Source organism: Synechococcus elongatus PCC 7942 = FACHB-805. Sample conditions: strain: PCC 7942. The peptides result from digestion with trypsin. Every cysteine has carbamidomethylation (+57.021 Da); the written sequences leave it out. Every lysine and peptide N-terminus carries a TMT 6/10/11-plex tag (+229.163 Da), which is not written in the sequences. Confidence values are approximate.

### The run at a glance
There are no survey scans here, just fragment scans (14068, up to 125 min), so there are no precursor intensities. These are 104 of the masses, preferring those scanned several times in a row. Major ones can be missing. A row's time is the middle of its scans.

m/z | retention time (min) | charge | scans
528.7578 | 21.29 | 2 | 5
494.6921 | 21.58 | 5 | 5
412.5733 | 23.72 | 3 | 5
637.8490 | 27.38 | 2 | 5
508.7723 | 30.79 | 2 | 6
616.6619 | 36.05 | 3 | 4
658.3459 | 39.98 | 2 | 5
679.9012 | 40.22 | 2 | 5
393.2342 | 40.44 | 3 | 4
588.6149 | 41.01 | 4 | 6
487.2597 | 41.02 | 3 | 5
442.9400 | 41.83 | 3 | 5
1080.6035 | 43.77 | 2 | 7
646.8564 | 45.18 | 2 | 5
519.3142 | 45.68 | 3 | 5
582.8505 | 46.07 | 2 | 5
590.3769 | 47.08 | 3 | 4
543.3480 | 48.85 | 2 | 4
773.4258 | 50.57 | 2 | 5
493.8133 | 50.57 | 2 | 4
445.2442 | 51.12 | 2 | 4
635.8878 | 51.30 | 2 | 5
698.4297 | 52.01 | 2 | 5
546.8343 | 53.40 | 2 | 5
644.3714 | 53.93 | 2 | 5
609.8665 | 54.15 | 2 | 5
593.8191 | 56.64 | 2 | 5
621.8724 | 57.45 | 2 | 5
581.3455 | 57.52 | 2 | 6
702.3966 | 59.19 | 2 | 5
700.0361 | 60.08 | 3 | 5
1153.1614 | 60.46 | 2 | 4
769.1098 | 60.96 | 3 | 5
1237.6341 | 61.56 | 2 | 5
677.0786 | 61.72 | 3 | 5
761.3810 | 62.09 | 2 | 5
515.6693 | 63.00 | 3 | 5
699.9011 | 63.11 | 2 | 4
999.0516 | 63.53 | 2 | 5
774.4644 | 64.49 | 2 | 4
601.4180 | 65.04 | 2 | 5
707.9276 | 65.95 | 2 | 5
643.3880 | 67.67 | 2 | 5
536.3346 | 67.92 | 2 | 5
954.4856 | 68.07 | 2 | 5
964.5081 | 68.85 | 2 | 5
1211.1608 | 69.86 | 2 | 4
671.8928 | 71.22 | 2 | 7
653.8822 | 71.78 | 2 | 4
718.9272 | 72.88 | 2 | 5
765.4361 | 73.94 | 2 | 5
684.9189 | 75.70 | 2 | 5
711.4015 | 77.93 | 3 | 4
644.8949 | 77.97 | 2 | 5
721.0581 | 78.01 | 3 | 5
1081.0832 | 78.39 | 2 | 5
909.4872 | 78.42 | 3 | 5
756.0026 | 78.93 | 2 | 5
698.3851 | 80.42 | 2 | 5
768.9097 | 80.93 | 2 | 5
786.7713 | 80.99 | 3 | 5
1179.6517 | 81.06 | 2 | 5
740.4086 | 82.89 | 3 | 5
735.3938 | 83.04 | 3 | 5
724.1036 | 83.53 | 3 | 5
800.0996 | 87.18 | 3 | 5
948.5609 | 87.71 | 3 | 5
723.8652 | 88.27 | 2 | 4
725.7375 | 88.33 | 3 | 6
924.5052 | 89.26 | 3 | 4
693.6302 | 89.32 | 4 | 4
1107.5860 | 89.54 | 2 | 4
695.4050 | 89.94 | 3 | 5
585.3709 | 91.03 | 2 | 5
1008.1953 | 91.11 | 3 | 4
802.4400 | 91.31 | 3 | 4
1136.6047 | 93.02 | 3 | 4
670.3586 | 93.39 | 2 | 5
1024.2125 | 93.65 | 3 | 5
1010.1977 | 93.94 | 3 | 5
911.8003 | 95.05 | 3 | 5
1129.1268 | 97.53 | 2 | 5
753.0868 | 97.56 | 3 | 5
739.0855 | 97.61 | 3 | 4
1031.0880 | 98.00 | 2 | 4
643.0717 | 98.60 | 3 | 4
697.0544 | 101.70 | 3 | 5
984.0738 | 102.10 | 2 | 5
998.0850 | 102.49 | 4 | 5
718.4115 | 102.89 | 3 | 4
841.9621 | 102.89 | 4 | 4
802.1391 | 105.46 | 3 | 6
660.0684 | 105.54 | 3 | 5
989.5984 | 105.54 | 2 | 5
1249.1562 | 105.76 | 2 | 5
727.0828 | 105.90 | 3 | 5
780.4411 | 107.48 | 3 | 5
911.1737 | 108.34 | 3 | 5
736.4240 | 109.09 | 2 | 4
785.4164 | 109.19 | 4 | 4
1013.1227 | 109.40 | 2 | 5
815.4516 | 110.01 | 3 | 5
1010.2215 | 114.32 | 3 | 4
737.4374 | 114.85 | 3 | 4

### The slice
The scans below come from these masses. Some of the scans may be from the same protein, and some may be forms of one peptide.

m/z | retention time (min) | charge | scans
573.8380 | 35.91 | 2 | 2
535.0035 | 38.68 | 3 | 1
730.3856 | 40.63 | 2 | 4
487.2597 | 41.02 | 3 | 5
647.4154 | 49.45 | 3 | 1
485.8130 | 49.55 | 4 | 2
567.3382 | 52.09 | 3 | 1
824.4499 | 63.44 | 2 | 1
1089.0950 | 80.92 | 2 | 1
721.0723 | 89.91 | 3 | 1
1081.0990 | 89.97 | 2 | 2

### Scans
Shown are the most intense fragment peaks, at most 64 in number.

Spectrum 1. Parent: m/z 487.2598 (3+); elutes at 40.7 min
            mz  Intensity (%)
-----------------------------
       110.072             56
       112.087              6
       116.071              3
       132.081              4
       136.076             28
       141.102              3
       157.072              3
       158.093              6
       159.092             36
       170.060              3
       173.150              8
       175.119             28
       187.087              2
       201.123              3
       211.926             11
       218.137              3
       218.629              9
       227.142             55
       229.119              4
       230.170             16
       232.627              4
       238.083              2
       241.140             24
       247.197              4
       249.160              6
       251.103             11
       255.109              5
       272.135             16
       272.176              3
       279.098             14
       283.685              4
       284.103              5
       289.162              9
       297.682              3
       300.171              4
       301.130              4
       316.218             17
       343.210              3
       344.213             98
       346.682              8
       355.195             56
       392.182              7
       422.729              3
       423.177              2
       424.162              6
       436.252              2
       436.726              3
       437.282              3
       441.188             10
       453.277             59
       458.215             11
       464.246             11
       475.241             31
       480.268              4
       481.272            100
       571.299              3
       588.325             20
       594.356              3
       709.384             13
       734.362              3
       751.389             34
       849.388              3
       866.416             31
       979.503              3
Call: QVHDYLHYR, probability 0.60 / QVDHYLHYR, probability 0.15 / something unlisted, probability 0.25
These differ by one swap of neighbours.
Identified fragments, assuming the first: imm(H) (110.072) | imm(R-NH3) (112.087) | imm(Y) (136.076) | y1-NH3 (158.093) | y1 (175.119) | intact tag (230.170) | b3^2 (297.682) | b4-NH3^2 (346.682) | b4^2 (355.195) | internal DYL (392.182) | b5^2 (436.726) | y3-NH3 (458.215) | y3 (475.241) | y4-NH3 (571.299) | y4 (588.325) | b3 (594.356) | b4 (709.384) | y5-NH3 (734.362) | y5 (751.389) | y6-NH3 (849.388) | y6 (866.416)

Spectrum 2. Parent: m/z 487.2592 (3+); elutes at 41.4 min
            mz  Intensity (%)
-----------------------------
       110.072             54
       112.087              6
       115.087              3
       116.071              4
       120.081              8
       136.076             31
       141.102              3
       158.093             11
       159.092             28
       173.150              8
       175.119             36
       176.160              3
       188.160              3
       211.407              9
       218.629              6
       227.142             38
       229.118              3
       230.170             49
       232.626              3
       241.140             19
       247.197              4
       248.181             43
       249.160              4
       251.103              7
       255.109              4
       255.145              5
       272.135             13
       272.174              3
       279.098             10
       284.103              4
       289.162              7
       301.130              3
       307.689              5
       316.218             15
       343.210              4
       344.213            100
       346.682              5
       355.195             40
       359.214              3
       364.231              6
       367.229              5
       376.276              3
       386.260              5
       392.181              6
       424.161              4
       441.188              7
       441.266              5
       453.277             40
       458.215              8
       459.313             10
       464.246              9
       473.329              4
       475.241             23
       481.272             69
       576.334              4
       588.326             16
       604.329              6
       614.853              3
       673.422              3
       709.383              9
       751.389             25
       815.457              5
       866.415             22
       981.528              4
Call: QVDHYLHYR, probability 0.98
Identified fragments: imm(H) (110.072) | imm(R-NH3) (112.087) | imm(Y) (136.076) | y1-NH3 (158.093) | y1 (175.119) | intact tag (230.170) | b4-NH3^2 (346.682) | b4^2 (355.195) | y3-NH3 (458.215) | y3 (475.241) | y4 (588.326) | b4 (709.383) | y5 (751.389)

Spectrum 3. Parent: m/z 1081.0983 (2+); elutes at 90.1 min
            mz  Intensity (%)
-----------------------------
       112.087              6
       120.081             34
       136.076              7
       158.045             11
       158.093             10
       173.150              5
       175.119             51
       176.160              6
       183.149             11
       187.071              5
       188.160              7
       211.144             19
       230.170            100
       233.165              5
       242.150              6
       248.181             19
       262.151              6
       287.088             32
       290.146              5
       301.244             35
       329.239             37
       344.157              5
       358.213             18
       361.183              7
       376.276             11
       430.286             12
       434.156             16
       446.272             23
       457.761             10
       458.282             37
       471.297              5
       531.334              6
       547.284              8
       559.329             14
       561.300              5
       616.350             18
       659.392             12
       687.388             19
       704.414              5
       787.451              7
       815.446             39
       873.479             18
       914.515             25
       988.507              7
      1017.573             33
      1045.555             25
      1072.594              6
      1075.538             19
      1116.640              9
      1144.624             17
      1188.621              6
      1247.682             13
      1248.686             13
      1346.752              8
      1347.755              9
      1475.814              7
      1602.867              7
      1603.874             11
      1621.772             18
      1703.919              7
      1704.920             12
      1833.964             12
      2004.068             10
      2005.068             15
Call: VETGAQVMVPLFISVGER, probability 0.99
Identified fragments: imm(R-NH3) (112.087) | imm(F) (120.081) | y1-NH3 (158.093) | y1 (175.119) | internal PL-CO (183.149) | internal GE (187.071) | internal PL (211.144) | intact tag (230.170) | a1 (301.244) | b1 (329.239) | y3-NH3 (344.157) | internal PLF (358.213) | y3 (361.183) | a2 (430.286) | b2 (458.282) | internal PLFI (471.297) | a3 (531.334) | y5 (547.284) | b3 (559.329) | b4 (616.350) | a5 (659.392) | b5 (687.388) | a6 (787.451) | b6 (815.446) | b7 (914.515) | y9 (1017.573) | b8 (1045.555) | precursor-NH3^2 (1072.594) | y10 (1116.640) | b9 (1144.624) | y11 (1247.682) | y11 isotope (1248.686) | y12 (1346.752) | y12 isotope (1347.755) | y15 (1602.867) | y15 isotope (1603.874) | y16 (1703.919) | y16 isotope (1704.920)

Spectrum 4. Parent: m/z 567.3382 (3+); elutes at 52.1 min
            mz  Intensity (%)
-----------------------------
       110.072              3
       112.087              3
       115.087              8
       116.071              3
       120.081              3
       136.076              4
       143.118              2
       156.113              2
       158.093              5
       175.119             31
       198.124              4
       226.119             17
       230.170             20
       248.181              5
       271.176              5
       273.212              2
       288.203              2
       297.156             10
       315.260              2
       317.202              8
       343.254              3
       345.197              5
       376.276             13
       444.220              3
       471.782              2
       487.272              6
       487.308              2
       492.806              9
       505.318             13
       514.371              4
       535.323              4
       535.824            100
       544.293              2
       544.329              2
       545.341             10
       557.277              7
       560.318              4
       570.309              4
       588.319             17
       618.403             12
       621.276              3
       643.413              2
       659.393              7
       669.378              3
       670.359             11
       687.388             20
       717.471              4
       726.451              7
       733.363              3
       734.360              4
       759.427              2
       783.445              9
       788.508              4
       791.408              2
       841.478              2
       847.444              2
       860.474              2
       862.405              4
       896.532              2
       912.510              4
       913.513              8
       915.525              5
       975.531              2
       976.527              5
Call: AGETVPQAVLEK, probability 0.99
Identified fragments: intact tag (230.170) | a1 (273.212) | internal PQA (297.156) | y1 (376.276) | b3 (487.272) | y2-H2O (487.308) | y2 (505.318) | b4-H2O (570.309) | b4 (588.319) | y3 (618.403) | a5 (659.393) | b5-H2O (669.378) | b5 (687.388) | y4 (717.471) | y5 (788.508)
Further peaks fit a co-eluting peptide: DM[+15.9949]EIILR, 2+, precursor 567.82. Ions: y1 (175.119) | y2 (288.203) | y4 (514.371) | b3 (621.276) | y5 (643.413) | b4 (734.360) | b5 (847.444)

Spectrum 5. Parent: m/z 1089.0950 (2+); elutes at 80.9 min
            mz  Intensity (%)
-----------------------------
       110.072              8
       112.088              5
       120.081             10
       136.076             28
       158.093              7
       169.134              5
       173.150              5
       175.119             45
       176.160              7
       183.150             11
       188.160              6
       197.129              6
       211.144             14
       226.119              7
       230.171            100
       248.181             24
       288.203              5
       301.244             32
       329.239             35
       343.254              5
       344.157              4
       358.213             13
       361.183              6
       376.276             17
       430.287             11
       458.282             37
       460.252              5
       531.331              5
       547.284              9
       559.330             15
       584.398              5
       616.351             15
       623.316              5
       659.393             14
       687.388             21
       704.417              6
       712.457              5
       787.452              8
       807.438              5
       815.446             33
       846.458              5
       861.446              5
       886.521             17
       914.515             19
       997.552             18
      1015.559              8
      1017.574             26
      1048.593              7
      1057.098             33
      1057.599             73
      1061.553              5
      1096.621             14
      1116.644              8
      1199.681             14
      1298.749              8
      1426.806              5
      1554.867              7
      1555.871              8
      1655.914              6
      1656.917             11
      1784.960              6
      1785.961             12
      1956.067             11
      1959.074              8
Compared with scan 3, the neutral mass is about 15.99 Da heavier. Recurring here: scan 3's b5, b6, b7, y1, y3, y5, y9 and y10. Moved by the same mass: scan 3's b8 to 1061.553.
Call: VETGAQVM[+15.9949]VPLFISVGER, probability 0.99
Identified fragments: imm(R-NH3) (112.088) | imm(F) (120.081) | y1-NH3 (158.093) | y1 (175.119) | intact tag (230.171) | a1 (301.244) | b1 (329.239) | y3-NH3 (344.157) | internal PLF (358.213) | y3 (361.183) | a2 (430.287) | b2 (458.282) | y4 (460.252) | a3 (531.331) | y5 (547.284) | b3 (559.330) | b4 (616.351) | a5 (659.393) | b5 (687.388) | a6 (787.452) | y7 (807.438) | b6 (815.446) | a7 (886.521) | b7 (914.515) | b8-CH4SO (997.552) | y9 (1017.574) | precursor-CH4SO^2 (1057.098) | precursor-CH4SO^2 isotope (1057.599) | b8 (1061.553) | b9-CH4SO (1096.621) | y10 (1116.644) | y11-CH4SO (1199.681) | y12-CH4SO (1298.749) | y13-CH4SO (1426.806) | y15-CH4SO (1554.867) | y15-CH4SO isotope (1555.871) | y16-CH4SO (1655.914) | y16-CH4SO isotope (1656.917) | y17-CH4SO (1784.960) | y17-CH4SO isotope (1785.961)

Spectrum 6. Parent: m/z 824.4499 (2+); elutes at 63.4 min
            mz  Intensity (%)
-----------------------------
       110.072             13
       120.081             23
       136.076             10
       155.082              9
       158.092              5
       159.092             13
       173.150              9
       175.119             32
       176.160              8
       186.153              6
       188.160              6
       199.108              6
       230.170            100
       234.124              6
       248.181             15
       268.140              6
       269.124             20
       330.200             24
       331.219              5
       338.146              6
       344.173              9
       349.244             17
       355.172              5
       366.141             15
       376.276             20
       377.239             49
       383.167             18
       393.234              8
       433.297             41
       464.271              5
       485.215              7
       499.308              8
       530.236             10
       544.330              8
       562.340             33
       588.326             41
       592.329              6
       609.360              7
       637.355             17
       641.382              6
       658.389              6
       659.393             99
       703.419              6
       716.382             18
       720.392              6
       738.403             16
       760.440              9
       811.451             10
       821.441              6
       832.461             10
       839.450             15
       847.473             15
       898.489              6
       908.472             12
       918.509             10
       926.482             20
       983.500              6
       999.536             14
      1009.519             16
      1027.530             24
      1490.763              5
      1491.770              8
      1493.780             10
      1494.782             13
Call: TGTTIEIDGAVWR, probability 0.90
Identified fragments: y1-NH3 (158.092) | imm(W) (159.092) | y1 (175.119) | intact tag (230.170) | b1 (331.219) | y2-NH3 (344.173) | y5 (588.326) | b5 (703.419) | b6 (832.461)
Further peaks fit a co-eluting peptide: FPYTTSTPGNNFASTPEGK, 3+, precursor 825.43. Ions: y1 (376.276) | y2 (433.297) | y3 (562.340) | b3 (637.355) | y4 (659.393) | b4 (738.403) | y5 (760.440) | b5 (839.450) | y6 (847.473) | y7 (918.509) | b6 (926.482) | b7 (1027.530)

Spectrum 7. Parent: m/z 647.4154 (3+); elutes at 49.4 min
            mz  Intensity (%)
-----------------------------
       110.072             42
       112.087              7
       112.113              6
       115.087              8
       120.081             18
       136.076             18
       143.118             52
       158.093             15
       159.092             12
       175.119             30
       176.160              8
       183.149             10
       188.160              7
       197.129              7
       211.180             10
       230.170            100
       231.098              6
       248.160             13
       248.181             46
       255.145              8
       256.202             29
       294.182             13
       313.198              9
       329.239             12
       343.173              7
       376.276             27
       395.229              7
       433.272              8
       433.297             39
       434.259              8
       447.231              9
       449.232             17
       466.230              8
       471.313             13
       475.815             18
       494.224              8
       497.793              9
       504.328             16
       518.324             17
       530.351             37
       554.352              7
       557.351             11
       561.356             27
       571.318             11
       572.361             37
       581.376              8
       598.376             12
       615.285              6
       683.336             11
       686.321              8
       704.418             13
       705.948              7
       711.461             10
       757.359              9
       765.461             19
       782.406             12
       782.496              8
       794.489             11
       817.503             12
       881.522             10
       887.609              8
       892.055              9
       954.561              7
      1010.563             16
Call: VVEFLHVKPGK, probability 0.99
Identified fragments: imm(H) (110.072) | imm(F) (120.081) | intact tag (230.170) | b1 (329.239) | y1 (376.276) | y2 (433.297) | y3 (530.351) | b3 (557.351) | b4 (704.418) | b8^2 (705.948) | b5 (817.503) | y4 (887.609) | b6 (954.561)

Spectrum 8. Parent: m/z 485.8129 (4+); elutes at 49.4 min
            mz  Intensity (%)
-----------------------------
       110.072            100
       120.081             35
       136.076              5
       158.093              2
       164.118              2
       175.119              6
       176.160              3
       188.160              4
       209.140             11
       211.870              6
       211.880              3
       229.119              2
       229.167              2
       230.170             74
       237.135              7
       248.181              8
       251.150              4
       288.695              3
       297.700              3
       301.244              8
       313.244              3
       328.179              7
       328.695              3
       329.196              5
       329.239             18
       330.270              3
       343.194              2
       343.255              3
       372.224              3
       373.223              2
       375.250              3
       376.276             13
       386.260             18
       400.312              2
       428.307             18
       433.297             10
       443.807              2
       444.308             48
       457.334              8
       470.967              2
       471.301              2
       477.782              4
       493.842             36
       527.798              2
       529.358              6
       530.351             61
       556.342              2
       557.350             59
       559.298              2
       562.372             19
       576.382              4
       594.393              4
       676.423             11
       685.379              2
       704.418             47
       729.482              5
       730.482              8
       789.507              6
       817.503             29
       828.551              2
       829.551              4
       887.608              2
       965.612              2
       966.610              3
Same neutral mass as scan 7, at another charge and at about the same time. The peaks in common include scan 7's b1, b3, b4, b5, y1, y2, y3 and y4.
Call: VVEFLHVKPGK, probability 0.99
Identified fragments: imm(H) (110.072) | imm(F) (120.081) | internal HV-CO (209.140) | internal VE (229.119) | intact tag (230.170) | internal HV (237.135) | internal LH (251.150) | a1 (301.244) | b1 (329.239) | y6^3 (375.250) | y1 (376.276) | a2 (400.312) | b2 (428.307) | y2 (433.297) | y4^2 (444.308) | internal VK (457.334) | b8^3 (470.967) | b8^3 isotope (471.301) | b6^2 (477.782) | y5^2 (493.842) | a3 (529.358) | y3 (530.351) | b3 (557.350) | y6^2 (562.372) | internal HVK (594.393) | a4 (676.423) | b4 (704.418) | a5 (789.507) | b5 (817.503) | y4 (887.608)

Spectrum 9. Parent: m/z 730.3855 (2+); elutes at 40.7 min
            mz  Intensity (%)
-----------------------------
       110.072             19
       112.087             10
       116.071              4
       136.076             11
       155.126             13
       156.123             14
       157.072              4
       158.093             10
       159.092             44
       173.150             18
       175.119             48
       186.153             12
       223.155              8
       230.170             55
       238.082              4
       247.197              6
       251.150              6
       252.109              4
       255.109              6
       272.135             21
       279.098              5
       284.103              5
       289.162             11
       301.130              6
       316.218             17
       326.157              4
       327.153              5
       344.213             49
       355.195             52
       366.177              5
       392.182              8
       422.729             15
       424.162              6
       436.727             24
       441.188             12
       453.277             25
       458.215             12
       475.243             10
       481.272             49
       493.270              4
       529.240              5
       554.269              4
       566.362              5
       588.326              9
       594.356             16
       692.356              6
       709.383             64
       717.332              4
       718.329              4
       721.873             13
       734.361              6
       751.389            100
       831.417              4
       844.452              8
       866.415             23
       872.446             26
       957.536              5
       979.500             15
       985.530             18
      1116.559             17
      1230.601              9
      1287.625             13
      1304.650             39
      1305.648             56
Call: QVHDYLHYR, probability 0.65 / QVDHYLHYR, probability 0.10 / something unlisted, probability 0.25
These differ by one swap of neighbours.
Identified fragments, assuming the first: imm(H) (110.072) | imm(R-NH3) (112.087) | imm(Y) (136.076) | y1-NH3 (158.093) | y1 (175.119) | internal LH-CO (223.155) | intact tag (230.170) | internal LH (251.150) | internal DY (279.098) | internal HY (301.130) | b4^2 (355.195) | internal DYL (392.182) | b5^2 (436.727) | y3-NH3 (458.215) | y3 (475.243) | b6^2 (493.270) | internal HDYL (529.240) | a3 (566.362) | y4 (588.326) | b3 (594.356) | b4-NH3 (692.356) | b4 (709.383) | precursor-NH3^2 (721.873) | y5-NH3 (734.361) | y5 (751.389) | a5 (844.452) | y6 (866.415) | b5 (872.446) | a6 (957.536) | b6 (985.530)

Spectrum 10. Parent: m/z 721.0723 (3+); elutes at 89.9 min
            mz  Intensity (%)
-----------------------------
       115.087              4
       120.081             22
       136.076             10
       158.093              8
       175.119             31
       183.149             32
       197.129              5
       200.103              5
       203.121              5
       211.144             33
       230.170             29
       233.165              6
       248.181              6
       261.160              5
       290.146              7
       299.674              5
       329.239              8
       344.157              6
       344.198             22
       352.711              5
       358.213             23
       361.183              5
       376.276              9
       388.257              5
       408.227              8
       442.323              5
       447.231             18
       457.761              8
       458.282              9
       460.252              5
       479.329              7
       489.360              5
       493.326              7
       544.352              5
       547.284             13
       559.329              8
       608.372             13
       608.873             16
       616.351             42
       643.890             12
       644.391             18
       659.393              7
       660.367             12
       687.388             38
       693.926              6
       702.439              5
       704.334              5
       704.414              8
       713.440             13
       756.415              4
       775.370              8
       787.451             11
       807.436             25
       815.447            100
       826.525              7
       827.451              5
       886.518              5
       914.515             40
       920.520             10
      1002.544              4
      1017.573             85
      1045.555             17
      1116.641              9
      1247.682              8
Same neutral mass as scan 3, in a different charge state and at about the same time. Shared peaks include scan 3's b7, b8, y1, y3, y5, y9, y10 and y11.
Call: VETGAQVMVPLFISVGER, probability 0.90
Identified fragments: imm(F) (120.081) | y1-NH3 (158.093) | y1 (175.119) | internal PL-CO (183.149) | internal VP (197.129) | internal AQ (200.103) | internal PL (211.144) | intact tag (230.170) | internal LF-CO (233.165) | internal LF (261.160) | b1 (329.239) | y3-NH3 (344.157) | internal PLF (358.213) | y3 (361.183) | b2 (458.282) | y4 (460.252) | y5 (547.284) | b3 (559.329) | b4 (616.351) | a5 (659.393) | y6 (660.367) | b5 (687.388) | a6 (787.451) | y7 (807.436) | b6 (815.447) | a7 (886.518) | b7 (914.515) | y8 (920.520) | y9 (1017.573) | b8 (1045.555) | y10 (1116.641) | y11 (1247.682)

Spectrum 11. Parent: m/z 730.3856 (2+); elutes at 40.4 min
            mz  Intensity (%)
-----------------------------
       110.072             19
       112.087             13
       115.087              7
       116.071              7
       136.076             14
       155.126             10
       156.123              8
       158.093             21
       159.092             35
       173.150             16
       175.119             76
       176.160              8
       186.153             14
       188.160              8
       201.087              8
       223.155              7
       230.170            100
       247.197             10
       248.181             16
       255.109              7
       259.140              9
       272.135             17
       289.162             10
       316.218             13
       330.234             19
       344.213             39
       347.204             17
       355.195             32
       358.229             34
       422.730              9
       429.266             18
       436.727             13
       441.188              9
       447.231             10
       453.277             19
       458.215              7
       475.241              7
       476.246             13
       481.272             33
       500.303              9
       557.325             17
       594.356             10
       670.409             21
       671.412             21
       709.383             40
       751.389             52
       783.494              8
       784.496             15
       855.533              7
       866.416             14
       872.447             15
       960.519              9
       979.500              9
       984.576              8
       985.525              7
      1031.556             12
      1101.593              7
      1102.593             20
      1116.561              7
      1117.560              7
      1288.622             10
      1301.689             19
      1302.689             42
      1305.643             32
Call: QVHDYLHYR, probability 0.55 / QVDHYLHYR, probability 0.20 / something unlisted, probability 0.25
These differ by one swap of neighbours.
Identified fragments, assuming the first: imm(H) (110.072) | imm(R-NH3) (112.087) | imm(Y) (136.076) | y1-NH3 (158.093) | y1 (175.119) | intact tag (230.170) | a1 (330.234) | b4^2 (355.195) | b1 (358.229) | b5^2 (436.727) | y3-NH3 (458.215) | y3 (475.241) | b3 (594.356) | b4 (709.383) | y5 (751.389) | y6 (866.416) | b5 (872.447) | b6 (985.525)
Further peaks fit a co-eluting peptide: QAAGIIAEEATR, 2+, precursor 729.91. Ions: y3 (347.204) | b2 (429.266) | y4 (476.246) | b3 (500.303) | b4 (557.325) | b5 (670.409) | b6 (783.494) | y11 (1101.593)

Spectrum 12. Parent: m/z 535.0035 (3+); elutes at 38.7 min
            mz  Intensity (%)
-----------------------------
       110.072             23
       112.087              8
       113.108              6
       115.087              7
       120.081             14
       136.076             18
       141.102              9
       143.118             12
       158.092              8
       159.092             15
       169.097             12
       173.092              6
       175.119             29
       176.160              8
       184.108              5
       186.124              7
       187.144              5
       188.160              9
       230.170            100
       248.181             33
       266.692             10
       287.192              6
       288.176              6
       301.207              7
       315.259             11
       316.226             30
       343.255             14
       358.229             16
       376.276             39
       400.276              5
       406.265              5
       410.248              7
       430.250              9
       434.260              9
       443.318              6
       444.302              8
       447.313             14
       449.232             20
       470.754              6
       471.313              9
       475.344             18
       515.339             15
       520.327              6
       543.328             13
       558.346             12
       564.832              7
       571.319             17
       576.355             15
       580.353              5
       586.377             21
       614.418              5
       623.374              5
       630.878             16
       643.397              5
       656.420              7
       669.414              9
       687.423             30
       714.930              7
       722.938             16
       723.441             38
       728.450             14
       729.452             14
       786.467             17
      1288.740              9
Call: LTAATIGDRVK, probability 0.99
Identified fragments: imm(R-NH3) (112.087) | intact tag (230.170) | a1 (315.259) | y3^2 (316.226) | b1 (343.255) | y1 (376.276) | b2 (444.302) | y2 (475.344) | b3 (515.339) | b9^2 (564.832) | y9^2 (580.353) | b4 (586.377) | y3-NH3 (614.418) | y10^2 (630.878) | b5-H2O (669.414) | b5 (687.423) | y4-NH3 (729.452) | y5-NH3 (786.467)

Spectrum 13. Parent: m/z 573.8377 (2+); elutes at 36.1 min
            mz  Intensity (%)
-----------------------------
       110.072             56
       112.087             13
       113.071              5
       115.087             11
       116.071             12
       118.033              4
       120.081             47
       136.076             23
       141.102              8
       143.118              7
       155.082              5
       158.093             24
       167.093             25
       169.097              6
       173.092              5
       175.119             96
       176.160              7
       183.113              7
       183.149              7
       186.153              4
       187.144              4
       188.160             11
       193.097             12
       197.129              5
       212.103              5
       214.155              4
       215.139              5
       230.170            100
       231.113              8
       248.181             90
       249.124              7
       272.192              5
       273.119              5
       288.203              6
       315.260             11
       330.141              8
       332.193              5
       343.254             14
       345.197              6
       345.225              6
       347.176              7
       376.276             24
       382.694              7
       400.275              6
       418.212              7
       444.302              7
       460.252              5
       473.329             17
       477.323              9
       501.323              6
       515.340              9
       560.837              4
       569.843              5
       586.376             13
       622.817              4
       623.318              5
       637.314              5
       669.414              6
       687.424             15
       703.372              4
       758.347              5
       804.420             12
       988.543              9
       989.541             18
Relative to scan 12, this peptide measures about 456.33 Da lighter. The peaks in common include that scan's b1, b2, b3, b4 and b5.
Call: LTAATIGDR, probability 0.99
Identified fragments: imm(R-NH3) (112.087) | y1-NH3 (158.093) | y1 (175.119) | intact tag (230.170) | y2-NH3 (273.119) | a1 (315.260) | y3-NH3 (330.141) | b1 (343.254) | b2 (444.302) | y4 (460.252) | b3 (515.340) | b4 (586.376) | b5-H2O (669.414) | b5 (687.424) | y7 (703.372) | y8 (804.420)

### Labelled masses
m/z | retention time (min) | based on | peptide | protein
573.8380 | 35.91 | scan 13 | LTAATIGDR | efp
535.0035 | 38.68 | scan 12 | LTAATIGDRVK | efp
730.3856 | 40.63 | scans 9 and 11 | QVHDYLHYR (uncertain) | -
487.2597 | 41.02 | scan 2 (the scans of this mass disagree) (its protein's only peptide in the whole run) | QVDHYLHYR | CHAD domain-containing protein (Q31NL9) (rests on one peptide)
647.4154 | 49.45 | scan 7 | VVEFLHVKPGK | efp
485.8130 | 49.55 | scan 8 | VVEFLHVKPGK | efp
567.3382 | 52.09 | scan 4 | AGETVPQAVLEK | efp
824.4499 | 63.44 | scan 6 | TGTTIEIDGAVWR | efp
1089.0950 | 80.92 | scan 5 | VETGAQVM[+15.9949]VPLFISVGER | efp
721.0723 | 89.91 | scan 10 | VETGAQVMVPLFISVGER | efp
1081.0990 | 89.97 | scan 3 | VETGAQVMVPLFISVGER | efp

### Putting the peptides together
- Scans 3, 4, 5, 6, 7, 8, 10, 12 and 13: 6 peptides of Elongation factor P (efp, Q54760). These scans cover residues 9-32, 56-67, 93-103 and 154-171 of its 185 residues.